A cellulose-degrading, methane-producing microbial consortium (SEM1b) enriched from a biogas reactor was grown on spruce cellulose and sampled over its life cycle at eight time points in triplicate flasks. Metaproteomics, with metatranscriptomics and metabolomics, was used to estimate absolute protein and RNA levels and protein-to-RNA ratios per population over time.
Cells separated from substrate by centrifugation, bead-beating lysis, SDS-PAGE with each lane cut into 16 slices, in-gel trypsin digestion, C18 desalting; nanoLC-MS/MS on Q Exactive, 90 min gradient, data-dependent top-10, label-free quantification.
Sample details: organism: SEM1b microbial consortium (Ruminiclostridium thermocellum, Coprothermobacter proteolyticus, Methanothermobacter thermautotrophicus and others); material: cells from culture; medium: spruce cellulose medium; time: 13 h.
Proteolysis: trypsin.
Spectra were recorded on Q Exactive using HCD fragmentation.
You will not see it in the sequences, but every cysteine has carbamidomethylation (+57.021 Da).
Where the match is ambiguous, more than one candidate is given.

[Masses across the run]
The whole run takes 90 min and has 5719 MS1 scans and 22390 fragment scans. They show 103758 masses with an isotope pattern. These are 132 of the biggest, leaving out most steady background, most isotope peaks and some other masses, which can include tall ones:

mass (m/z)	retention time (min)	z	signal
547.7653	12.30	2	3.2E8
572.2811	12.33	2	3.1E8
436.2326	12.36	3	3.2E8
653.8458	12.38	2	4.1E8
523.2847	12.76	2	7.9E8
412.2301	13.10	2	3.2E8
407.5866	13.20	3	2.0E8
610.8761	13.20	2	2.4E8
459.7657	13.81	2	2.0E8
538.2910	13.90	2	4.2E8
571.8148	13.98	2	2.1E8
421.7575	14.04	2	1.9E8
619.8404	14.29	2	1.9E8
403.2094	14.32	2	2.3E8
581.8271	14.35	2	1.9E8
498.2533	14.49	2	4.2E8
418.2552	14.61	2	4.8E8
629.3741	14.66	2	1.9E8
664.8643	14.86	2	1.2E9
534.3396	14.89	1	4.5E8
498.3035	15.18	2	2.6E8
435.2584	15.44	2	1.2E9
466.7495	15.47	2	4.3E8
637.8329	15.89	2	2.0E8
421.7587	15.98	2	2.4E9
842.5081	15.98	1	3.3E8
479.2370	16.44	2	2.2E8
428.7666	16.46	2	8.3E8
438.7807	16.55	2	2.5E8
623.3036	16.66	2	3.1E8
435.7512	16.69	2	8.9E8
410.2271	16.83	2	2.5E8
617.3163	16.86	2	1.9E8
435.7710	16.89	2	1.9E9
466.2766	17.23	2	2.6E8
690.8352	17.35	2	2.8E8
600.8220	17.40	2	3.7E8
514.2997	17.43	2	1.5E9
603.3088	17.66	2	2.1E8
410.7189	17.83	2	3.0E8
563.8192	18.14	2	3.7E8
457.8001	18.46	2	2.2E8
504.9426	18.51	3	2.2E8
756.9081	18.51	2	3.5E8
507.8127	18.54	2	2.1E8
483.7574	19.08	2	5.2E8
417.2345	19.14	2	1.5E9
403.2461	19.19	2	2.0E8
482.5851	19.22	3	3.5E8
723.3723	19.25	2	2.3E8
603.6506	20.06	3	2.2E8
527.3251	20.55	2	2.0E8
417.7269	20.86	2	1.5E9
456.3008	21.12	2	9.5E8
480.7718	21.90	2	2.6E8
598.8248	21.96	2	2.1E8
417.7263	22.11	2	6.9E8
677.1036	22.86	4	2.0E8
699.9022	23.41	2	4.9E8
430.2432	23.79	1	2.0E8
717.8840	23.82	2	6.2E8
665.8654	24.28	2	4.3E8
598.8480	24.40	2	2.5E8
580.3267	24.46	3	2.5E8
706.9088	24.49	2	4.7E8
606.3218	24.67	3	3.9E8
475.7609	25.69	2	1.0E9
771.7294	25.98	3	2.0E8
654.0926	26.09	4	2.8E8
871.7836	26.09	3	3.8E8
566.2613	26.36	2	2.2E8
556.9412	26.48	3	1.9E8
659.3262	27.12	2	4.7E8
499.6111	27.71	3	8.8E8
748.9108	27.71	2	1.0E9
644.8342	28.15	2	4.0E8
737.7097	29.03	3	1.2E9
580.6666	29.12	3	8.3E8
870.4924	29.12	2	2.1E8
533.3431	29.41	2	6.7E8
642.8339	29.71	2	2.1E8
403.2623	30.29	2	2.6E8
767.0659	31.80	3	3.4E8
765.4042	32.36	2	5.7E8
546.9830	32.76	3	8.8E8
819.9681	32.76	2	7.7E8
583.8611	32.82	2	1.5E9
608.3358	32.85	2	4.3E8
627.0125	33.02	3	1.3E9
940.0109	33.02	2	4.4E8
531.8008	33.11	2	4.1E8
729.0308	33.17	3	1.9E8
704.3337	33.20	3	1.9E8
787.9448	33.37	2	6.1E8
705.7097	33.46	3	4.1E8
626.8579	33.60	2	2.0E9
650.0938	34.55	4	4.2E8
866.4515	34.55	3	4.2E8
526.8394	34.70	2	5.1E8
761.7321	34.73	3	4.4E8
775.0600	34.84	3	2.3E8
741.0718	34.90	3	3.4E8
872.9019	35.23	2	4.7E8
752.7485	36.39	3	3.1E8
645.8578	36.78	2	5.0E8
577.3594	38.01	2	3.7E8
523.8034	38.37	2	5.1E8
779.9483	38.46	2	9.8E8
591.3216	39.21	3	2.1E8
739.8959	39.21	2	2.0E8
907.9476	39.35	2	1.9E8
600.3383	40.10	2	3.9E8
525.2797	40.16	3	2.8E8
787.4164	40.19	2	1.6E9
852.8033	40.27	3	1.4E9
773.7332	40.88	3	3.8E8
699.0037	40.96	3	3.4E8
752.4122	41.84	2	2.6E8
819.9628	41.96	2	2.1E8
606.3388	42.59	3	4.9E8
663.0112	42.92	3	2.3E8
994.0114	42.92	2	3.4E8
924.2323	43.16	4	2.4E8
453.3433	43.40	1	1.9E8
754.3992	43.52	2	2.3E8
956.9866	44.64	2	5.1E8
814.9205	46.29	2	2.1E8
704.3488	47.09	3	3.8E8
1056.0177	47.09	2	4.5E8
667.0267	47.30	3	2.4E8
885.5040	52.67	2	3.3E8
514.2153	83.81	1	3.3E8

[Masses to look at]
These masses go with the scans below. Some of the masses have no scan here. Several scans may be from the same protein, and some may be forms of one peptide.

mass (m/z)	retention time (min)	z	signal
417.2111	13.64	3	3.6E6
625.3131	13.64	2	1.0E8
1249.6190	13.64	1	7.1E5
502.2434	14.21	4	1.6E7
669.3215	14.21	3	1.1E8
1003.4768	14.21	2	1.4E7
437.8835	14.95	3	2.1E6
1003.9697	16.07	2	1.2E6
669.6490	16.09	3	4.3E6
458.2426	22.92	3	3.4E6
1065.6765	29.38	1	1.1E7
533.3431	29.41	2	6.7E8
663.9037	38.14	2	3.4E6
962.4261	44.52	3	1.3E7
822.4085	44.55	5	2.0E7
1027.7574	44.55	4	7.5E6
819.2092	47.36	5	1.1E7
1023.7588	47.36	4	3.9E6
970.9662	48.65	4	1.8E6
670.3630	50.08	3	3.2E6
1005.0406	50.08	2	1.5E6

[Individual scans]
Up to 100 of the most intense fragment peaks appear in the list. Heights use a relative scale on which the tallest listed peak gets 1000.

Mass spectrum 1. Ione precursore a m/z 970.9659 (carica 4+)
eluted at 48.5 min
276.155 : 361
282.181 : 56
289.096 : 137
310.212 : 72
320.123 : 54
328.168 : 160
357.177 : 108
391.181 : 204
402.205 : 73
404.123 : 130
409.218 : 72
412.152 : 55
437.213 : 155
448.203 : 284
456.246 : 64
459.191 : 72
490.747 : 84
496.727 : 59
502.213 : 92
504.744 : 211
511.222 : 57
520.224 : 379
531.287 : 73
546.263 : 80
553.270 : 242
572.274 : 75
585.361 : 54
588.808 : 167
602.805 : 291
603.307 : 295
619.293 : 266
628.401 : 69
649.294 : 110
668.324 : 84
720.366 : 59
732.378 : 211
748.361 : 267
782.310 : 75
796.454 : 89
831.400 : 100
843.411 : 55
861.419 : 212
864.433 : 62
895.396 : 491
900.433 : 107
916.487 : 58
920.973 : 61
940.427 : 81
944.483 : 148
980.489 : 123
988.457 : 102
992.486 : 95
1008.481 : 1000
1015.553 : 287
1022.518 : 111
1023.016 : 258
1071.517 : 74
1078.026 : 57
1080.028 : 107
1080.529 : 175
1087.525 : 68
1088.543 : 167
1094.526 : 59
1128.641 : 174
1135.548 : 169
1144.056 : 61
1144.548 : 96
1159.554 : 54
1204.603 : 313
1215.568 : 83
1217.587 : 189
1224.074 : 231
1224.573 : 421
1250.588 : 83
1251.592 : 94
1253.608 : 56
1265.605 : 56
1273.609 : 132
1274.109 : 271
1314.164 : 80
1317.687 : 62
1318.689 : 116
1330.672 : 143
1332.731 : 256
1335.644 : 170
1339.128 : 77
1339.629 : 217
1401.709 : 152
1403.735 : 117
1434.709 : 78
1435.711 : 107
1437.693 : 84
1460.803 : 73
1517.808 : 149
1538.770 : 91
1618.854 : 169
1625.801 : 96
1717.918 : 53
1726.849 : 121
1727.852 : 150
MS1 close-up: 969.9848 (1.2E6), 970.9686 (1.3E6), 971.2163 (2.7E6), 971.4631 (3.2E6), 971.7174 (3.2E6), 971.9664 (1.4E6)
Explained peaks:
| m/z | ion |
|---|---|
| 276.155 | y2 +EK |
| 391.181 | y3 +D |
| 520.224 | y4 +E |
| 619.293 | y5 +V |
| 732.378 | y6 +L |
| 861.419 | y7 +E |
| 1088.543 | y9 +NI |
| 1217.587 | y10 +E |
| 1330.672 | y11 +I |
| 1401.709 | y12 +A |
| 1538.770 | y13 +H |
| 1625.801 | y14 +S |
| 1726.849 | y15 +T |
| 1022.518 | y18++ +GFI |
| 1080.028 | y19++ +D |
| 1144.056 | y20++ +Q |
| 1224.074 | y21++ +C |
| 1273.609 | y22++ +V |
| 1339.128 | y23++ +M |
| 437.213 | b4 |
| 649.294 | b6 +PD |
| 748.361 | b7 +V |
| 895.396 | b8 +M[Oxidation] |
| 448.203 | b8++ |
| 1008.481 | b9 +L |
| 504.744 | b9++ |
| 553.270 | b10++ +P |
| 1204.603 | b11 +V |
| 602.805 | b11++ |
| 1335.644 | b12 +M |
| 668.324 | b12++ |
| 1434.709 | b13 +V |
| 502.213 | y4-H2O |
| 843.411 | y7-H2O |
| 1071.517 | y9-NH3 |
| 1135.548 | y20-NH3++ |
| 1215.568 | y21-NH3++ |
| 831.400 | b8-CH4SO |
| 944.483 | b9-CH4SO |
| 1087.525 | b10-H2O |
| 409.218 | a4 |
| 720.366 | a7 |
| 980.489 | a9 |
| 289.096 | int CQ |
| 310.212 | int LPV |
| 320.123 | int DGF |
| 328.168 | int PVM |
| 357.177 | int IEN |
| 404.123 | int CQD |
| 459.191 | int PDVM[Oxidation] |
| 572.274 | int PDVM[Oxidation]L |
| 603.307 | b11++ isotope |
| 1023.016 | y18++ isotope |
| 1080.529 | y19++ isotope |
| 1144.548 | y20++ isotope |
| 1224.573 | y21++ isotope |
| 1274.109 | y22++ isotope |
| 1339.629 | y23++ isotope |
| 1435.711 | b13 isotope |
| 1727.852 | y15 isotope |
Candidate: IGEHPDVM[Oxidation]LPVMVCQDGFITSHAIENIELVEDEK (prob. 0.99)
Source protein: Pyruvate flavodoxin/ferredoxin oxidoreductase domain protein (Cthe_2392, A3DI15, Acetivibrio thermocellus)

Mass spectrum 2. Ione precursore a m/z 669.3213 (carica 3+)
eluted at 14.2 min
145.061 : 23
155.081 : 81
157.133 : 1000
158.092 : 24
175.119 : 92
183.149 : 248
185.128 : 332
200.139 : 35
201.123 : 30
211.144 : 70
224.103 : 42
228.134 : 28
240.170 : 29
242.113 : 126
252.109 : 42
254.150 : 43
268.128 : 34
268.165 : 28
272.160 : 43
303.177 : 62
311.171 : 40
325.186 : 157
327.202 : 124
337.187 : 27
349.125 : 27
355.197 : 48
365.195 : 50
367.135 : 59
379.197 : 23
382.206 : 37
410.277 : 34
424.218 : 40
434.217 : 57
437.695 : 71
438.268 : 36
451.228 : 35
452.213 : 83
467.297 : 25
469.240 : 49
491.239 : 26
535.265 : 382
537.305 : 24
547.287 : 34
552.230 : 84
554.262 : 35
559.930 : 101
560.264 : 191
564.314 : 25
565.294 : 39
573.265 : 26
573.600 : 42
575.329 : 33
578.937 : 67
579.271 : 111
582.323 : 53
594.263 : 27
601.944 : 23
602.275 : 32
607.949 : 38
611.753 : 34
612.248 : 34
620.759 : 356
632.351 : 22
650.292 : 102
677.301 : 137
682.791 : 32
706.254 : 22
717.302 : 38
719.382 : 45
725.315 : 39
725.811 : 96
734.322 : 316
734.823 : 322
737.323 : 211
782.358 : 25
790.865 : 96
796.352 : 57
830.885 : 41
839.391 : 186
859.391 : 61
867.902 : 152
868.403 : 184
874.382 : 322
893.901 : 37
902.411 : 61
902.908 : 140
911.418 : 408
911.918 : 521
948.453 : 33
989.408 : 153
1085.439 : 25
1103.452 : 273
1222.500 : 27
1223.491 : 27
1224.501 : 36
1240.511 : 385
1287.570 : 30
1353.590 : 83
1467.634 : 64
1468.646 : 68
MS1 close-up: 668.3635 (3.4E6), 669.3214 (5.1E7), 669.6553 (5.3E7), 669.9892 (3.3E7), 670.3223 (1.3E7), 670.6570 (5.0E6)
Explained peaks:
| m/z | ion |
|---|---|
| 175.119 | y1 +R |
| 303.177 | y3 +GA |
| 434.217 | y4 +M |
| 535.265 | y5 +T |
| 650.292 | y6 +D |
| 737.323 | y7 +S |
| 874.382 | y8 +H |
| 437.695 | y8++ |
| 989.408 | y9 +D |
| 1103.452 | y10 +N |
| 552.230 | y10++ |
| 1240.511 | y11 +H |
| 620.759 | y11++ |
| 1353.590 | y12 +I |
| 677.301 | y12++ |
| 1467.634 | y13 +N |
| 734.322 | y13++ |
| 790.865 | y14++ +I |
| 839.391 | y15++ +P |
| 867.902 | y16++ +G |
| 578.937 | y16+++ |
| 911.418 | y17++ +S |
| 607.949 | y17+++ |
| 185.128 | b2 +AL |
| 272.160 | b3 +S |
| 158.092 | y1-NH3 |
| 1085.439 | y10-H2O |
| 1222.500 | y11-H2O |
| 1223.491 | y11-NH3 |
| 611.753 | y11-H2O++ |
| 612.248 | y11-NH3++ |
| 725.315 | y13-H2O++ |
| 725.811 | y13-NH3++ |
| 782.358 | y14-NH3++ |
| 830.885 | y15-NH3++ |
| 859.391 | y16-NH3++ |
| 902.411 | y17-H2O++ |
| 902.908 | y17-NH3++ |
| 254.150 | b3-H2O |
| 311.171 | b4-H2O |
| 157.133 | a2 |
| 145.061 | int SG |
| 155.081 | int GP |
| 183.149 | int PI-CO |
| 200.139 | int IN-CO |
| 201.123 | int LS |
| 211.144 | int PI |
| 224.103 | int SGP-H2O |
| 228.134 | int IN |
| 242.113 | int SGP |
| 252.109 | int HN |
| 268.165 | int GPI |
| 325.186 | int PIN |
| 355.197 | int LSGP |
| 365.195 | int NIH |
| 367.135 | int HND |
| 382.206 | int GPIN |
| 438.268 | int PINI |
| 575.329 | int PINIH |
| 579.271 | y16+++ isotope |
| 734.823 | y13++ isotope |
| 868.403 | y16++ isotope |
| 911.918 | y17++ isotope |
| 1224.501 | y11-NH3 isotope |
| 1468.646 | y13 isotope |
Candidate: ALSGPINIHNDHSDTMGAR (prob. 0.99)
Source protein: Pyruvate flavodoxin/ferredoxin oxidoreductase domain protein (Cthe_2392, A3DI15, Acetivibrio thermocellus)

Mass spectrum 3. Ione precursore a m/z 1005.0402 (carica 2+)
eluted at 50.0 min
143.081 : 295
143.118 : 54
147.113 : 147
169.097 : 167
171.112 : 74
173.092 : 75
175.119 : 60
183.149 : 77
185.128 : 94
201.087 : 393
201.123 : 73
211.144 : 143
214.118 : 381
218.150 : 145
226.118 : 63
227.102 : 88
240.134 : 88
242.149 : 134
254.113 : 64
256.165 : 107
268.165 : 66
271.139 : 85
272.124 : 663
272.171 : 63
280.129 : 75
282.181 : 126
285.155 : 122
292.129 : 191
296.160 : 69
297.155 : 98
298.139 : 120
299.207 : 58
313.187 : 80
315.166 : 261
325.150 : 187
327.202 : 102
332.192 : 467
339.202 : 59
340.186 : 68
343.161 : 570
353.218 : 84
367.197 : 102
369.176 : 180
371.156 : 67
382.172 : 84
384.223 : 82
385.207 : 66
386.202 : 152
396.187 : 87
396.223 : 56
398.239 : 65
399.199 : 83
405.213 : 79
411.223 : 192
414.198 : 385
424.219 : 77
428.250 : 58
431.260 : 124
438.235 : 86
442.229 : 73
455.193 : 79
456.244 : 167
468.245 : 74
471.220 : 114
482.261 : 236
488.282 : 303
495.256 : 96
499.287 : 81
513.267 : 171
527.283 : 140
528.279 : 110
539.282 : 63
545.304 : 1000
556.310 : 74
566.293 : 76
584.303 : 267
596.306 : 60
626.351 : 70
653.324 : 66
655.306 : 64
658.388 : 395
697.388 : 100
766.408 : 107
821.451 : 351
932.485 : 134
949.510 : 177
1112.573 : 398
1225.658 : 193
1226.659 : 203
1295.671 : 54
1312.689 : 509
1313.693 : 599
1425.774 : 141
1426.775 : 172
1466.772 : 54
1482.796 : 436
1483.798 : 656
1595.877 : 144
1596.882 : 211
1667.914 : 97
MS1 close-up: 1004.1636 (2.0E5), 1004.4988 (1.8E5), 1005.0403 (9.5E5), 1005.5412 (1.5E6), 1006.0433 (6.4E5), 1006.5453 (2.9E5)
Explained peaks:
| m/z | ion |
|---|---|
| 147.113 | y1 +K |
| 218.150 | y2 +A |
| 332.192 | y3 +N |
| 431.260 | y4 +V |
| 488.282 | y5 +G |
| 545.304 | y6 +G |
| 658.388 | y7 +I |
| 821.451 | y8 +Y |
| 949.510 | y9 +Q |
| 1112.573 | y10 +Y |
| 1225.658 | y11 +L |
| 1312.689 | y12 +S |
| 1425.774 | y13 +L |
| 1482.796 | y14 +G |
| 1595.877 | y15 +L |
| 143.081 | b2 +AA |
| 214.118 | b3 +A |
| 343.161 | b4 +E |
| 414.198 | b5 +A |
| 527.283 | b6 +L |
| 584.303 | b7 +G |
| 697.388 | b8 +L |
| 201.123 | y2-NH3 |
| 315.166 | y3-NH3 |
| 528.279 | y6-NH3 |
| 932.485 | y9-NH3 |
| 1295.671 | y12-NH3 |
| 325.150 | b4-H2O |
| 396.187 | b5-H2O |
| 566.293 | b7-H2O |
| 766.408 | b9-H2O |
| 386.202 | a5 |
| 499.287 | a6 |
| 556.310 | a7 |
| 143.118 | int LG-CO |
| 171.112 | int LG |
| 173.092 | int AE-CO |
| 185.128 | int AL |
| 201.087 | int AE |
| 242.149 | int ALG |
| 254.113 | int AAE-H2O |
| 271.139 | int GVN |
| 272.124 | int AAE |
| 285.155 | int VNA |
| 292.129 | int YQ |
| 327.202 | int IGGV |
| 385.207 | int AEAL |
| 405.213 | int LYQ |
| 455.193 | int YQY |
| 1226.659 | y11 isotope |
| 1313.693 | y12 isotope |
| 1426.775 | y13 isotope |
| 1483.798 | y14 isotope |
| 1596.882 | y15 isotope |
Candidate: AAAEALGLSLYQYIGGVNAK (prob. 0.99)
Source protein: Enolase (eno, A3DBQ5, Acetivibrio thermocellus)

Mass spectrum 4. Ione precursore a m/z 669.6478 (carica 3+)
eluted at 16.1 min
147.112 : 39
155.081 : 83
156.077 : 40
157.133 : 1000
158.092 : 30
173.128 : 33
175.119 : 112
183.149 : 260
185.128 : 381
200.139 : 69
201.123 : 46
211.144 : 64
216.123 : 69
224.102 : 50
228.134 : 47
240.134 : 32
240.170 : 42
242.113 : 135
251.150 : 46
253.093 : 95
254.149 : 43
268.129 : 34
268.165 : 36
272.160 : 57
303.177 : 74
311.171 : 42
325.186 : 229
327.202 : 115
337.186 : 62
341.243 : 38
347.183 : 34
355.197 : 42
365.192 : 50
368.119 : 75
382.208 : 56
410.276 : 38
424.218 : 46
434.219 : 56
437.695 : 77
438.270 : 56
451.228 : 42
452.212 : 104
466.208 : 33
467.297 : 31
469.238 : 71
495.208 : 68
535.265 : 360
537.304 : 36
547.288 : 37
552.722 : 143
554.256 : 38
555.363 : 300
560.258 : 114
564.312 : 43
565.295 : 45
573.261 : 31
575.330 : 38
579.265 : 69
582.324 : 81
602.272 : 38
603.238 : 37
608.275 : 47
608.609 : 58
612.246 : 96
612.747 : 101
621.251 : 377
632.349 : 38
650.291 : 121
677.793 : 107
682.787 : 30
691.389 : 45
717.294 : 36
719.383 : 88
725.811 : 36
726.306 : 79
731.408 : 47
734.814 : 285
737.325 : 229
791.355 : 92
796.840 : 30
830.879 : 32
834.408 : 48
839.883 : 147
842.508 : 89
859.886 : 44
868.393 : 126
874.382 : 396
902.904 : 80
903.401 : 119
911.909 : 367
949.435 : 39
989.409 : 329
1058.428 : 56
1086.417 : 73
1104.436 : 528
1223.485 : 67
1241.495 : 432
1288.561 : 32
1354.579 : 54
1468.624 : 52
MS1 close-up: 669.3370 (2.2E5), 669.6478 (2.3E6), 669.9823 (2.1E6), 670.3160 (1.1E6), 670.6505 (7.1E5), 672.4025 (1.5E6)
Against scan 2, this peptide measures about 0.98 Da heavier. Recurring here: scan 2's y3, y4, y5, y6, y7, y8, y8++ and y9. Shifted by that mass, divided by the ion's charge: scan 2's y10 to 1104.436, y10++ to 552.722, y11 to 1241.495, y11++ to 621.251, y12 to 1354.579.
Explained peaks:
| m/z | ion |
|---|---|
| 175.119 | y1 +R |
| 303.177 | y3 +GA |
| 434.219 | y4 +M |
| 535.265 | y5 +T |
| 650.291 | y6 +D |
| 737.325 | y7 +S |
| 874.382 | y8 +H |
| 437.695 | y8++ |
| 989.409 | y9 +D |
| 495.208 | y9++ |
| 1104.436 | y10 +N[Deamidated] |
| 552.722 | y10++ |
| 1241.495 | y11 +H |
| 621.251 | y11++ |
| 1354.579 | y12 +I |
| 677.793 | y12++ |
| 1468.624 | y13 +N |
| 734.814 | y13++ |
| 791.355 | y14++ +I |
| 839.883 | y15++ +P |
| 868.393 | y16++ +G |
| 579.265 | y16+++ |
| 911.909 | y17++ +S |
| 608.275 | y17+++ |
| 185.128 | b2 +AL |
| 272.160 | b3 +S |
| 158.092 | y1-NH3 |
| 1086.417 | y10-H2O |
| 1223.485 | y11-H2O |
| 612.246 | y11-H2O++ |
| 725.811 | y13-H2O++ |
| 726.306 | y13-NH3++ |
| 830.879 | y15-H2O++ |
| 859.886 | y16-NH3++ |
| 902.904 | y17-H2O++ |
| 903.401 | y17-NH3++ |
| 254.149 | b3-H2O |
| 311.171 | b4-H2O |
| 157.133 | a2 |
| 155.081 | int GP |
| 173.128 | int LS-CO |
| 183.149 | int PI-CO |
| 200.139 | int IN-CO |
| 201.123 | int LS |
| 211.144 | int PI |
| 224.102 | int SGP-H2O |
| 228.134 | int IN |
| 242.113 | int SGP |
| 251.150 | int IH |
| 253.093 | int HN[Deamidated] |
| 268.165 | int GPI |
| 325.186 | int PIN |
| 355.197 | int LSGP |
| 365.192 | int NIH |
| 368.119 | int HN[Deamidated]D |
| 382.208 | int GPIN |
| 438.270 | int PINI |
| 575.330 | int PINIH |
| 608.609 | y17+++ isotope |
| 612.747 | y11-H2O++ isotope |
Candidate: ALSGPINIHN[Deamidated]DHSDTMGAR (prob. 0.99)
Source protein: Pyruvate flavodoxin/ferredoxin oxidoreductase domain protein (Cthe_2392, A3DI15, Acetivibrio thermocellus)

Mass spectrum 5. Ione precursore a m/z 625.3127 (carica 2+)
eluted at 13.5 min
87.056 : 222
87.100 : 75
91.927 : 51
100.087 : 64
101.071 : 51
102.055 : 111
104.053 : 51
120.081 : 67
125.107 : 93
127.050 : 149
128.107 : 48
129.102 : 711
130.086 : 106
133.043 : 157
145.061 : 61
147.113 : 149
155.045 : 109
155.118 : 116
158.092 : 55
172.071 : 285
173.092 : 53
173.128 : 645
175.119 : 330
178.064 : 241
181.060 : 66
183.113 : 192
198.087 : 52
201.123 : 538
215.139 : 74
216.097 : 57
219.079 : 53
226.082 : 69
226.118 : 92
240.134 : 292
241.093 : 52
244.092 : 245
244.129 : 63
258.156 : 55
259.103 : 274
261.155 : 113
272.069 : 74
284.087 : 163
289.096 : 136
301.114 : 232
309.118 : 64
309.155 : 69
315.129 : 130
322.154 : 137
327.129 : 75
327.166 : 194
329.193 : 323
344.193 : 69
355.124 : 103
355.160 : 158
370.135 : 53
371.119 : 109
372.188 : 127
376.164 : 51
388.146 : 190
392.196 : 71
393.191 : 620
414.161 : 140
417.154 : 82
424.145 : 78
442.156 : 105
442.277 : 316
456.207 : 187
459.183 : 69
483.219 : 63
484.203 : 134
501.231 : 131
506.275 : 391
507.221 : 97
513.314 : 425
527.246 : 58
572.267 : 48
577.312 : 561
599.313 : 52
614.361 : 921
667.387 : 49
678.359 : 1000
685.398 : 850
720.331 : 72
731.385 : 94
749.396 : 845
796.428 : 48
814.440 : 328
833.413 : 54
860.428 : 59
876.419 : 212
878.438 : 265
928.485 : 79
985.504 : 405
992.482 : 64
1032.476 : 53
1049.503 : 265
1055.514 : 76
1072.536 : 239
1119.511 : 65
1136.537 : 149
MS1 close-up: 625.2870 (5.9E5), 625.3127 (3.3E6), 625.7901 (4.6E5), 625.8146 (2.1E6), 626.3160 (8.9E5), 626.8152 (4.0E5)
Explained peaks:
| m/z | ion |
|---|---|
| 175.119 | y1 +R |
| 322.154 | y2 +M[Oxidation] |
| 393.191 | y3 +A |
| 506.275 | y4 +I |
| 577.312 | y5 +A |
| 678.359 | y6 +T |
| 749.396 | y7 +A |
| 878.438 | y8 +E |
| 992.482 | y9 +N |
| 1049.503 | y10 +G |
| 1136.537 | y11 +S |
| 201.123 | b2 +LS |
| 372.188 | b4 +GN |
| 501.231 | b5 +E |
| 572.267 | b6 +A |
| 158.092 | y1-NH3 |
| 258.156 | y2-CH4SO |
| 329.193 | y3-CH4SO |
| 376.164 | y3-NH3 |
| 442.277 | y4-CH4SO |
| 513.314 | y5-CH4SO |
| 614.361 | y6-CH4SO |
| 685.398 | y7-CH4SO |
| 731.385 | y7-H2O |
| 814.440 | y8-CH4SO |
| 860.428 | y8-H2O |
| 928.485 | y9-CH4SO |
| 985.504 | y10-CH4SO |
| 1032.476 | y10-NH3 |
| 1072.536 | y11-CH4SO |
| 1119.511 | y11-NH3 |
| 183.113 | b2-H2O |
| 240.134 | b3-H2O |
| 355.160 | b4-NH3 |
| 483.219 | b5-H2O |
| 484.203 | b5-NH3 |
| 173.128 | a2 |
| 344.193 | a4 |
| 127.050 | int SG-H2O |
| 145.061 | int SG |
| 172.071 | int GN |
| 173.092 | int AT |
| 216.097 | int NE-CO |
| 219.079 | int AM[Oxidation] |
| 226.082 | int NE-H2O |
| 226.118 | int ATA-H2O |
| 241.093 | int SGN-H2O |
| 244.092 | int NE |
| 244.129 | int ATA |
| 259.103 | int SGN |
| 301.114 | int GNE |
| 315.129 | int NEA |
| 388.146 | int SGNE |
| 87.056 | immonium N |
| 102.055 | immonium E |
| 104.053 | immonium M |
Candidate: LSGNEATAIAM[Oxidation]R (prob. 0.99)
Source protein: Pyruvate flavodoxin/ferredoxin oxidoreductase domain protein (Cthe_2392, A3DI15, Acetivibrio thermocellus)

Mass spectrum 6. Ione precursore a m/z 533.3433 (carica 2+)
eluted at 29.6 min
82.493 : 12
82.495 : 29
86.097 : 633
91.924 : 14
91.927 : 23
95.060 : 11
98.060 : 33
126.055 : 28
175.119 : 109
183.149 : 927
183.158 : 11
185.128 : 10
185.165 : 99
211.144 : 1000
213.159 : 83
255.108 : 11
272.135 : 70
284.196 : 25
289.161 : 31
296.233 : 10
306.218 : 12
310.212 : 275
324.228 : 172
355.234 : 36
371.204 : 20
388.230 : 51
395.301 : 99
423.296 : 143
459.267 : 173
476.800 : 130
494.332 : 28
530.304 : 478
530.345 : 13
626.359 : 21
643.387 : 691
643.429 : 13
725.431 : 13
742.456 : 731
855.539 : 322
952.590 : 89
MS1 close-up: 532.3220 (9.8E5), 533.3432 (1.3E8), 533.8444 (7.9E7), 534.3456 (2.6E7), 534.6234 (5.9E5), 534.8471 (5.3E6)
Explained peaks:
| m/z | ion |
|---|---|
| 175.119 | y1 +R |
| 289.161 | y2 +N |
| 388.230 | y3 +V |
| 459.267 | y4 +A |
| 530.304 | y5 +A |
| 643.387 | y6 +L |
| 742.456 | y7 +V |
| 855.539 | y8 +I |
| 952.590 | y9 +P |
| 476.800 | y9++ |
| 211.144 | b2 +LP |
| 324.228 | b3 +I |
| 423.296 | b4 +V |
| 272.135 | y2-NH3 |
| 371.204 | y3-NH3 |
| 626.359 | y6-NH3 |
| 725.431 | y7-NH3 |
| 306.218 | b3-H2O |
| 183.149 | a2 |
| 296.233 | a3 |
| 395.301 | a4 |
| 185.128 | int LA |
| 185.165 | int IV-CO |
| 213.159 | int IV |
| 284.196 | int VLA |
| 310.212 | int PIV |
| 355.234 | int VLAA |
| 494.332 | int PIVLA |
| 86.097 | immonium L/I |
Candidate: LPIVLAAVNR (prob. 0.99)
Source protein: Pyruvate flavodoxin/ferredoxin oxidoreductase domain protein (Cthe_2392, A3DI15, Acetivibrio thermocellus)

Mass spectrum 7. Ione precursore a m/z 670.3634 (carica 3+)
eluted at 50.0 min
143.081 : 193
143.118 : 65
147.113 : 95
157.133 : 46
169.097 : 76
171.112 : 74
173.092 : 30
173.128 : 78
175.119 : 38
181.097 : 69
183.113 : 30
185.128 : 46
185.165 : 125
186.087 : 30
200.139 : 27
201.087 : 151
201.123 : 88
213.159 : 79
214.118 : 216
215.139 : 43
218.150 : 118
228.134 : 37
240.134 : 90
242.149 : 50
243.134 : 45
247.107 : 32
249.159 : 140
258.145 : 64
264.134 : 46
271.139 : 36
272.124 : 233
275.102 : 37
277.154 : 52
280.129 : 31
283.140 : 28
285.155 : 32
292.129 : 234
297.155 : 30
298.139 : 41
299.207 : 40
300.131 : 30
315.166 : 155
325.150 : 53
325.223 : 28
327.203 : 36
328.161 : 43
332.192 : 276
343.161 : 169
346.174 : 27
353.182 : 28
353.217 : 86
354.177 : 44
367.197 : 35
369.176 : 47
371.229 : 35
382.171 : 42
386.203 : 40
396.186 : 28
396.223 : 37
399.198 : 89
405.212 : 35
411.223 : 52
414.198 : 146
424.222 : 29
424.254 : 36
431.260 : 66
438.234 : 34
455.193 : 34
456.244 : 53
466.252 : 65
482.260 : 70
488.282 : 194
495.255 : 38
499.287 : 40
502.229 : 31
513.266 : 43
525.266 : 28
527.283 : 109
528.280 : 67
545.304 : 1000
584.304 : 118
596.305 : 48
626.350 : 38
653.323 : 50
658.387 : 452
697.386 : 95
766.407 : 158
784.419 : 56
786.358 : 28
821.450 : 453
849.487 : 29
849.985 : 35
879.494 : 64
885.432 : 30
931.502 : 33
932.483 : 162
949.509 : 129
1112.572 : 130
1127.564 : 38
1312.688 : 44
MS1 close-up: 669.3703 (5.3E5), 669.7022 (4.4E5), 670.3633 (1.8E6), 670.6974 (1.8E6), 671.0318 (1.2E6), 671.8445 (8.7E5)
Same neutral mass as scan 3, in a different charge state and at about the same time. Recurring here: that scan's y4, y5, y6, y7, y8, y9, y10 and y12.
Explained peaks:
| m/z | ion |
|---|---|
| 147.113 | y1 +K |
| 218.150 | y2 +A |
| 332.192 | y3 +N |
| 431.260 | y4 +V |
| 488.282 | y5 +G |
| 545.304 | y6 +G |
| 658.387 | y7 +I |
| 821.450 | y8 +Y |
| 949.509 | y9 +Q |
| 1112.572 | y10 +Y |
| 1312.688 | y12 +SL |
| 143.081 | b2 +AA |
| 214.118 | b3 +A |
| 343.161 | b4 +E |
| 414.198 | b5 +A |
| 527.283 | b6 +L |
| 584.304 | b7 +G |
| 697.386 | b8 +L |
| 784.419 | b9 +S |
| 200.139 | y2-H2O |
| 201.123 | y2-NH3 |
| 315.166 | y3-NH3 |
| 528.280 | y6-NH3 |
| 932.483 | y9-NH3 |
| 325.150 | b4-H2O |
| 396.186 | b5-H2O |
| 766.407 | b9-H2O |
| 879.494 | b10-H2O |
| 386.203 | a5 |
| 499.287 | a6 |
| 143.118 | int LG-CO |
| 157.133 | int AL-CO |
| 171.112 | int LG |
| 173.092 | int AE-CO |
| 185.128 | int AL |
| 186.087 | int NA |
| 201.087 | int AE |
| 228.134 | int IGG |
| 240.134 | int GLS-H2O |
| 242.149 | int ALG |
| 249.159 | int LY-CO |
| 258.145 | int GLS |
| 264.134 | int YQ-CO |
| 271.139 | int GVN |
| 272.124 | int AAE |
| 277.154 | int LY |
| 285.155 | int VNA |
| 292.129 | int YQ |
| 327.203 | int IGGV |
| 328.161 | int GGVN |
| 371.229 | int LGLS |
| 405.212 | int LYQ |
| 455.193 | int YQY |
Candidate: AAAEALGLSLYQYIGGVNAK (prob. 0.99)
Source protein: Enolase (eno, A3DBQ5, Acetivibrio thermocellus)

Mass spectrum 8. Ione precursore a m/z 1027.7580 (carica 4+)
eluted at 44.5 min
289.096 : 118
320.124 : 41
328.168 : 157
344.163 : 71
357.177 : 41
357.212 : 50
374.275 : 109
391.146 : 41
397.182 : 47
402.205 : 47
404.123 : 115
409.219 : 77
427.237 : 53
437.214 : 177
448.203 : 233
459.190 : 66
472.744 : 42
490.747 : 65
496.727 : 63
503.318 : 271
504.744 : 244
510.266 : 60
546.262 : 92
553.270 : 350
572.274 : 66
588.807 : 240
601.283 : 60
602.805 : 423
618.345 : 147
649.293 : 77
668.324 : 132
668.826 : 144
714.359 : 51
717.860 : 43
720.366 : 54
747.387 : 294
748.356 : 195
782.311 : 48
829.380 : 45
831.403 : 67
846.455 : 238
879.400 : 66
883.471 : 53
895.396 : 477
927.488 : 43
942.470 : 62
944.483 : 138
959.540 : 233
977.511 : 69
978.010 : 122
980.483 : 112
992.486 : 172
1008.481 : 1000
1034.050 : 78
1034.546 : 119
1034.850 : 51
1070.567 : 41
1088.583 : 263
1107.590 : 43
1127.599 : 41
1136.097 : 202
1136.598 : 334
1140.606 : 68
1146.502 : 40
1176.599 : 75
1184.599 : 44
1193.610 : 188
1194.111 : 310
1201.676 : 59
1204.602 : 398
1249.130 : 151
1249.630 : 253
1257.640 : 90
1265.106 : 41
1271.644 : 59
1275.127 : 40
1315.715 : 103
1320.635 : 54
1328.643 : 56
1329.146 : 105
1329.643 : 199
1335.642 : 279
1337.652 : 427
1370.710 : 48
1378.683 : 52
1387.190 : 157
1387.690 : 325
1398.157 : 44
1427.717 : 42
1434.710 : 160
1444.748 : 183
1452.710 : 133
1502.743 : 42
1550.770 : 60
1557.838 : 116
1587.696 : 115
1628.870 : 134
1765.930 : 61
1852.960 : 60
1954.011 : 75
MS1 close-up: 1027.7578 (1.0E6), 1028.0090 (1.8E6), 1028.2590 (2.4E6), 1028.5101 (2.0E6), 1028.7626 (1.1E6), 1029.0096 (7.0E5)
Against scan 1, the neutral mass is about 227.17 Da heavier. The peaks in common include scan 1's b9, b9++, b10++, b11, b11++, b12, b12++ and b13. Moved by the same mass: that scan's y2 to 503.318 (y4 here), y3 to 618.345 (y5 here), y4 to 747.387 (y6 here), y5 to 846.455 (y7 here), y6 to 959.540 (y8 here).
Explained peaks:
| m/z | ion |
|---|---|
| 374.275 | y3 +KVK |
| 503.318 | y4 +E |
| 618.345 | y5 +D |
| 747.387 | y6 +E |
| 846.455 | y7 +V |
| 959.540 | y8 +L |
| 1088.583 | y9 +E |
| 1201.676 | y10 +I |
| 1315.715 | y11 +N |
| 1444.748 | y12 +E |
| 1557.838 | y13 +I |
| 1628.870 | y14 +A |
| 1765.930 | y15 +H |
| 883.471 | y15++ |
| 1852.960 | y16 +S |
| 1954.011 | y17 +T |
| 977.511 | y17++ |
| 1034.050 | y18++ +I |
| 1107.590 | y19++ +F |
| 1136.097 | y20++ +G |
| 1193.610 | y21++ +D |
| 1257.640 | y22++ +Q |
| 1337.652 | y23++ +C |
| 1387.190 | y24++ +V |
| 1452.710 | y25++ +M |
| 1550.770 | y27++ +PV |
| 437.214 | b4 |
| 649.293 | b6 +PD |
| 748.356 | b7 +V |
| 895.396 | b8 +M[Oxidation] |
| 448.203 | b8++ |
| 1008.481 | b9 +L |
| 504.744 | b9++ |
| 553.270 | b10++ +P |
| 1204.602 | b11 +V |
| 602.805 | b11++ |
| 1335.642 | b12 +M |
| 668.324 | b12++ |
| 1434.710 | b13 +V |
| 717.860 | b13++ |
| 1070.567 | y9-H2O |
| 1427.717 | y12-NH3 |
| 714.359 | y12-NH3++ |
| 1184.599 | y21-H2O++ |
| 1249.130 | y22-NH3++ |
| 1328.643 | y23-H2O++ |
| 1329.146 | y23-NH3++ |
| 1378.683 | y24-NH3++ |
| 831.403 | b8-CH4SO |
| 944.483 | b9-CH4SO |
| 1140.606 | b11-CH4SO |
| 1271.644 | b12-CH4SO |
| 1370.710 | b13-CH4SO |
| 409.219 | a4 |
| 720.366 | a7 |
| 980.483 | a9 |
| 1176.599 | a11 |
| 289.096 | int CQ |
| 320.124 | int DGF |
| 328.168 | int PVM |
| 357.177 | int IEN |
| 357.212 | int EKV |
| 391.146 | int MVC |
| 397.182 | int TSHA |
| 404.123 | int CQD |
| 427.237 | int PVMV |
| 459.190 | int PDVM[Oxidation] |
| 572.274 | int PDVM[Oxidation]L |
| 668.826 | b12++ isotope |
| 978.010 | y17++ isotope |
| 1034.546 | y18++ isotope |
| 1136.598 | y20++ isotope |
| 1194.111 | y21++ isotope |
| 1249.630 | y22-NH3++ isotope |
| 1329.643 | y23-NH3++ isotope |
| 1387.690 | y24++ isotope |
Candidate: IGEHPDVM[Oxidation]LPVMVCQDGFITSHAIENIELVEDEKVK (prob. 0.99)
Source protein: Pyruvate flavodoxin/ferredoxin oxidoreductase domain protein (Cthe_2392, A3DI15, Acetivibrio thermocellus)

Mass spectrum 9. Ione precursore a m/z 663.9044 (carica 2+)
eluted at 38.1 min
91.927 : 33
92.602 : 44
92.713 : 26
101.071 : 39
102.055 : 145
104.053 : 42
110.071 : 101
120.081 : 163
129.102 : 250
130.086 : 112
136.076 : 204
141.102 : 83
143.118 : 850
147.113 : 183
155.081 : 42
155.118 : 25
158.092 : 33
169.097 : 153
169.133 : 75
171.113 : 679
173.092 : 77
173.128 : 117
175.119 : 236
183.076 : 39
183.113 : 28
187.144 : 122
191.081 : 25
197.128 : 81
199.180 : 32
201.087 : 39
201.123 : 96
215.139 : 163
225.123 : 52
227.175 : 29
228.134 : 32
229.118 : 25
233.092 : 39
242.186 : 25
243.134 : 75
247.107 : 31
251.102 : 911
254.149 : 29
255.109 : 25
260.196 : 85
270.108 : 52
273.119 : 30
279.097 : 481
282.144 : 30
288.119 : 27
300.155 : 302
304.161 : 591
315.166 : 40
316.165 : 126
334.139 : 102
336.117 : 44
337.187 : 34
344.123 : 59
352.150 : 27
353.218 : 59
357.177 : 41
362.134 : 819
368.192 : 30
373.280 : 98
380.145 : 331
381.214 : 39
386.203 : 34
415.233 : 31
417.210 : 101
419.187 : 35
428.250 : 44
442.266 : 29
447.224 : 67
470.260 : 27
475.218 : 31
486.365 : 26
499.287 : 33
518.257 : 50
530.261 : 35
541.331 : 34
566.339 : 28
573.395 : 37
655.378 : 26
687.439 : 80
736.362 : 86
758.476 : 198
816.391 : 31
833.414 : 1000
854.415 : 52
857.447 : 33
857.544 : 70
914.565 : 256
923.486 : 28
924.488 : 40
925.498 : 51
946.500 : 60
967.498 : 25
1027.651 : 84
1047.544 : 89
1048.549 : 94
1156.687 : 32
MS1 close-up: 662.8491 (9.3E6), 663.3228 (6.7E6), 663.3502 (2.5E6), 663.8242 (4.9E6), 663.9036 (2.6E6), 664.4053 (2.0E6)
Explained peaks:
| m/z | ion |
|---|---|
| 147.113 | y1 +K |
| 260.196 | y2 +I |
| 373.280 | y3 +L |
| 486.365 | y4 +I |
| 573.395 | y5 +S |
| 687.439 | y6 +N |
| 758.476 | y7 +A |
| 857.544 | y8 +V |
| 914.565 | y9 +G |
| 1027.651 | y10 +L |
| 1156.687 | y11 +E |
| 171.113 | b2 +GI |
| 300.155 | b3 +E |
| 470.260 | b5 +LG |
| 129.102 | y1-H2O |
| 130.086 | y1-NH3 |
| 242.186 | y2-H2O |
| 282.144 | b3-H2O |
| 143.118 | a2 |
| 442.266 | a5 |
| 228.134 | int GVA |
| 255.109 | int ANS-H2O |
| 273.119 | int ANS |
| 315.166 | int NSI |
| 386.203 | int ANSI |
| 428.250 | int NSIL |
| 102.055 | immonium E |
Candidate: GIELGVANSILIK (prob. 0.99)
Source protein: Enolase (eno, A3DBQ5, Acetivibrio thermocellus)

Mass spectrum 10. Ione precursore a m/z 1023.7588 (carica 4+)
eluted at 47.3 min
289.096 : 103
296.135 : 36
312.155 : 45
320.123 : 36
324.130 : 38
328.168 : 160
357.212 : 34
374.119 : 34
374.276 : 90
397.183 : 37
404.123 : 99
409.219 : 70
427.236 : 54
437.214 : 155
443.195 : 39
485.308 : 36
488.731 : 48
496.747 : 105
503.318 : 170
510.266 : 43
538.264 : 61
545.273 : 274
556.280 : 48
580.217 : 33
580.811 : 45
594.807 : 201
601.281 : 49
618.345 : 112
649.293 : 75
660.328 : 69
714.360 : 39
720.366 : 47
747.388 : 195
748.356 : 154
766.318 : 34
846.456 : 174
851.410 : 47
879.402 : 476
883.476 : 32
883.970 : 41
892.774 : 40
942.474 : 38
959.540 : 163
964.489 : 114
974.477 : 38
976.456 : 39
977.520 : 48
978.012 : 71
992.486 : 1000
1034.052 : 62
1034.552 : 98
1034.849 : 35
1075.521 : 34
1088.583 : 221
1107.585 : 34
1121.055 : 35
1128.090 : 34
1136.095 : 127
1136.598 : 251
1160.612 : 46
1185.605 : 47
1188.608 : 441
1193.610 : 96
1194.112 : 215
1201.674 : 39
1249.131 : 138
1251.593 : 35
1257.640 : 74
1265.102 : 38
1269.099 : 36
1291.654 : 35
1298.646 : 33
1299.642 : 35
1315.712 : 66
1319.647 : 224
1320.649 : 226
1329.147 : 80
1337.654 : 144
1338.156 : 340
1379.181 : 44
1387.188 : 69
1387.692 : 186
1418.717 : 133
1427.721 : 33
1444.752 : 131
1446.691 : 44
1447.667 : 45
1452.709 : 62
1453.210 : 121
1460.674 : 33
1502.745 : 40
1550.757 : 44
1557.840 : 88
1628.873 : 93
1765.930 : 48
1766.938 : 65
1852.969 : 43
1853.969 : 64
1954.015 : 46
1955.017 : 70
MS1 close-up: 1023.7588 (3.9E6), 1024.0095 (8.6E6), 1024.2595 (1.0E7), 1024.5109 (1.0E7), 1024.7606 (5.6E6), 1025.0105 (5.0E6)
Relative to scan 8, this peptide measures about 16.00 Da lighter. Recurring here: that scan's y19++, y20++, y21++, y22++, y23++, y24++, y25++ and y27++. Shifted by that mass, divided by the ion's charge: that scan's b8 to 879.402, b9 to 992.486, b9++ to 496.747, b10++ to 545.273, b11 to 1188.608.
Explained peaks:
| m/z | ion |
|---|---|
| 374.276 | y3 +KVK |
| 503.318 | y4 +E |
| 618.345 | y5 +D |
| 747.388 | y6 +E |
| 846.456 | y7 +V |
| 959.540 | y8 +L |
| 1088.583 | y9 +E |
| 1201.674 | y10 +I |
| 1315.712 | y11 +N |
| 1444.752 | y12 +E |
| 1557.840 | y13 +I |
| 1628.873 | y14 +A |
| 1765.930 | y15 +H |
| 883.476 | y15++ |
| 1852.969 | y16 +S |
| 1954.015 | y17 +T |
| 1034.052 | y18++ +I |
| 1107.585 | y19++ +F |
| 1136.095 | y20++ +G |
| 1193.610 | y21++ +D |
| 1257.640 | y22++ +Q |
| 1337.654 | y23++ +C |
| 1387.188 | y24++ +V |
| 1452.709 | y25++ +M |
| 1550.757 | y27++ +PV |
| 437.214 | b4 |
| 649.293 | b6 +PD |
| 748.356 | b7 +V |
| 879.402 | b8 +M |
| 992.486 | b9 +L |
| 496.747 | b9++ |
| 545.273 | b10++ +P |
| 1188.608 | b11 +V |
| 594.807 | b11++ |
| 1319.647 | b12 +M |
| 660.328 | b12++ |
| 1418.717 | b13 +V |
| 485.308 | y4-H2O |
| 1427.721 | y12-NH3 |
| 714.360 | y12-NH3++ |
| 1249.131 | y22-NH3++ |
| 1329.147 | y23-NH3++ |
| 974.477 | b9-H2O |
| 409.219 | a4 |
| 720.366 | a7 |
| 851.410 | a8 |
| 964.489 | a9 |
| 1160.612 | a11 |
| 1291.654 | a12 |
| 289.096 | int CQ |
| 296.135 | int SHA |
| 312.155 | int PDV |
| 320.123 | int DGF |
| 324.130 | int GEH |
| 328.168 | int PVM |
| 357.212 | int EKV |
| 374.119 | int EDE |
| 397.183 | int TSHA |
| 404.123 | int CQD |
| 427.236 | int PVMV |
| 443.195 | int PDVM |
| 556.280 | int PDVML |
| 883.970 | y15++ isotope |
| 1034.552 | y18++ isotope |
| 1136.598 | y20++ isotope |
| 1194.112 | y21++ isotope |
| 1320.649 | b12 isotope |
| 1338.156 | y23++ isotope |
| 1387.692 | y24++ isotope |
| 1453.210 | y25++ isotope |
| 1766.938 | y15 isotope |
| 1853.969 | y16 isotope |
| 1955.017 | y17 isotope |
Candidate: IGEHPDVMLPVMVCQDGFITSHAIENIELVEDEKVK (prob. 0.99)
Source protein: Pyruvate flavodoxin/ferredoxin oxidoreductase domain protein (Cthe_2392, A3DI15, Acetivibrio thermocellus)

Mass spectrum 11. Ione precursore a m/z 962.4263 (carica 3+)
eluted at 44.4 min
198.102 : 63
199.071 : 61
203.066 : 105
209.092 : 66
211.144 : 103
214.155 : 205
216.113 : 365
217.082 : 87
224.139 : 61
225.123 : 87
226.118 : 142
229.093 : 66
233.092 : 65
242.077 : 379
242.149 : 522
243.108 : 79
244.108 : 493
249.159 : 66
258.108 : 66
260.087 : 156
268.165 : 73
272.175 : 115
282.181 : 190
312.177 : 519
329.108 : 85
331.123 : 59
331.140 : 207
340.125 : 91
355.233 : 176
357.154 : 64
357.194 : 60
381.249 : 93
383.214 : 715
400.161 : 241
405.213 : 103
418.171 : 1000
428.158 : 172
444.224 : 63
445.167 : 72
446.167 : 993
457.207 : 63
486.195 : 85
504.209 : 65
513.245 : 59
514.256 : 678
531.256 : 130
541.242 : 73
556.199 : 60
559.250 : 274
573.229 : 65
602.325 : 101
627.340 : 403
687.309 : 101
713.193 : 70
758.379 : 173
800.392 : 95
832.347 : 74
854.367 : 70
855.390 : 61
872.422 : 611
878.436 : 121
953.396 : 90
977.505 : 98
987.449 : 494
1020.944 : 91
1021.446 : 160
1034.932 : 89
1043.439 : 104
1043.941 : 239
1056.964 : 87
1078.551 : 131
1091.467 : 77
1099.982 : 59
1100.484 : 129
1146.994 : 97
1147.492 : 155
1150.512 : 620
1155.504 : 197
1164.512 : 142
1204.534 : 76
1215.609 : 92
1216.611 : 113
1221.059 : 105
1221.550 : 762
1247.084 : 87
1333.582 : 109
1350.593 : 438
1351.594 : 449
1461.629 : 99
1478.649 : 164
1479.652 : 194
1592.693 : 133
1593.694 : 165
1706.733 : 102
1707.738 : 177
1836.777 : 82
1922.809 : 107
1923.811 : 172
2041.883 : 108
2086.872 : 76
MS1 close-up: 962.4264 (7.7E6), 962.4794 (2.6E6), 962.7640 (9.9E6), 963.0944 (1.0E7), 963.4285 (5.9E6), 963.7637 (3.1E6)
Explained peaks:
| m/z | ion |
|---|---|
| 312.177 | y2 +HR |
| 383.214 | y3 +A |
| 514.256 | y4 +M |
| 627.340 | y5 +L |
| 758.379 | y6 +M |
| 872.422 | y7 +N |
| 987.449 | y8 +D |
| 1150.512 | y9 +Y |
| 1221.550 | y10 +A |
| 1350.593 | y11 +E |
| 1478.649 | y12 +Q |
| 1592.693 | y13 +N |
| 1706.733 | y14 +N |
| 1922.809 | y16 +SE |
| 1043.439 | y17++ +Y |
| 1099.982 | y18++ +L |
| 203.066 | b2 +DS |
| 260.087 | b3 +G |
| 446.167 | b4 +W |
| 559.250 | b5 +I |
| 687.309 | b6 +Q |
| 800.392 | b7 +L |
| 855.390 | y7-NH3 |
| 1461.629 | y12-NH3 |
| 953.396 | y16-NH3++ |
| 1034.932 | y17-NH3++ |
| 1091.467 | y18-NH3++ |
| 1155.504 | y19-NH3++ |
| 242.077 | b3-H2O |
| 428.158 | b4-H2O |
| 541.242 | b5-H2O |
| 418.171 | a4 |
| 531.256 | a5 |
| 199.071 | int SE-H2O |
| 214.155 | int IQ-CO |
| 216.113 | int GW-CO |
| 217.082 | int SE |
| 229.093 | int NN |
| 242.149 | int IQ |
| 243.108 | int NQ |
| 244.108 | int GW |
| 258.108 | int QE |
| 331.123 | int SEN |
| 331.140 | int SGW |
| 355.233 | int IQL |
| 357.154 | int NNQ |
| 357.194 | int GWI |
| 405.213 | int QLY |
| 444.224 | int SGWI |
| 445.167 | int SENN |
| 486.195 | int ENNQ |
| 1043.941 | y17++ isotope |
| 1100.484 | y18++ isotope |
| 1351.594 | y11 isotope |
| 1479.652 | y12 isotope |
| 1593.694 | y13 isotope |
| 1707.738 | y14 isotope |
| 1923.811 | y16 isotope |
Candidate: DSGWIQLYSENNQEAYDNMLMAHR (prob. 0.99)
Source protein: Pyruvate flavodoxin/ferredoxin oxidoreductase domain protein (Cthe_2392, A3DI15, Acetivibrio thermocellus)

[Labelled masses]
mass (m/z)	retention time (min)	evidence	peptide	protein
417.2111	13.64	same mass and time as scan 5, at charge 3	LSGNEATAIAM[Oxidation]R	Pyruvate flavodoxin/ferredoxin oxidoreductase domain protein (A3DI15)
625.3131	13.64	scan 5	LSGNEATAIAM[Oxidation]R	Pyruvate flavodoxin/ferredoxin oxidoreductase domain protein (A3DI15)
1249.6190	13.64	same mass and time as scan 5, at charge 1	LSGNEATAIAM[Oxidation]R	Pyruvate flavodoxin/ferredoxin oxidoreductase domain protein (A3DI15)
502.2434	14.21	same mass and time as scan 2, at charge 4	ALSGPINIHNDHSDTMGAR	Pyruvate flavodoxin/ferredoxin oxidoreductase domain protein (A3DI15)
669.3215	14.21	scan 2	ALSGPINIHNDHSDTMGAR	Pyruvate flavodoxin/ferredoxin oxidoreductase domain protein (A3DI15)
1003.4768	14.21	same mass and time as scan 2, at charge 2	ALSGPINIHNDHSDTMGAR	Pyruvate flavodoxin/ferredoxin oxidoreductase domain protein (A3DI15)
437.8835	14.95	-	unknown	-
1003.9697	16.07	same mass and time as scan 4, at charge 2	ALSGPINIHN[Deamidated]DHSDTMGAR	Pyruvate flavodoxin/ferredoxin oxidoreductase domain protein (A3DI15)
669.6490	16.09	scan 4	ALSGPINIHN[Deamidated]DHSDTMGAR	Pyruvate flavodoxin/ferredoxin oxidoreductase domain protein (A3DI15)
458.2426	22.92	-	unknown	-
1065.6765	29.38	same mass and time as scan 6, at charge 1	LPIVLAAVNR	Pyruvate flavodoxin/ferredoxin oxidoreductase domain protein (A3DI15)
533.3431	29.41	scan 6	LPIVLAAVNR	Pyruvate flavodoxin/ferredoxin oxidoreductase domain protein (A3DI15)
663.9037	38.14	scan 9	GIELGVANSILIK	eno
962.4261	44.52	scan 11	DSGWIQLYSENNQEAYDNMLMAHR	Pyruvate flavodoxin/ferredoxin oxidoreductase domain protein (A3DI15)
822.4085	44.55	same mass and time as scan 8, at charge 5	IGEHPDVM[Oxidation]LPVMVCQDGFITSHAIENIELVEDEKVK	Pyruvate flavodoxin/ferredoxin oxidoreductase domain protein (A3DI15)
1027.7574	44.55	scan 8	IGEHPDVM[Oxidation]LPVMVCQDGFITSHAIENIELVEDEKVK	Pyruvate flavodoxin/ferredoxin oxidoreductase domain protein (A3DI15)
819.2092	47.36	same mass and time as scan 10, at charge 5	IGEHPDVMLPVMVCQDGFITSHAIENIELVEDEKVK	Pyruvate flavodoxin/ferredoxin oxidoreductase domain protein (A3DI15)
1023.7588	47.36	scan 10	IGEHPDVMLPVMVCQDGFITSHAIENIELVEDEKVK	Pyruvate flavodoxin/ferredoxin oxidoreductase domain protein (A3DI15)
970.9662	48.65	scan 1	IGEHPDVM[Oxidation]LPVMVCQDGFITSHAIENIELVEDEK	Pyruvate flavodoxin/ferredoxin oxidoreductase domain protein (A3DI15)
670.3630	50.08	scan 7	AAAEALGLSLYQYIGGVNAK	eno
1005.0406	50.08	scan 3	AAAEALGLSLYQYIGGVNAK	eno

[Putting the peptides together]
- Scans 1, 2, 4, 5, 6, 8, 10 and 11: 6 peptides of Pyruvate flavodoxin/ferredoxin oxidoreductase domain protein (Cthe_2392, A3DI15, Acetivibrio thermocellus). These scans cover residues 7-18 and 100-188 of its 394 residues.
- Scans 3, 7 and 9: 2 peptides of Enolase (eno, A3DBQ5, Acetivibrio thermocellus). These scans cover residues 124-143 and 329-341 of its 433 residues.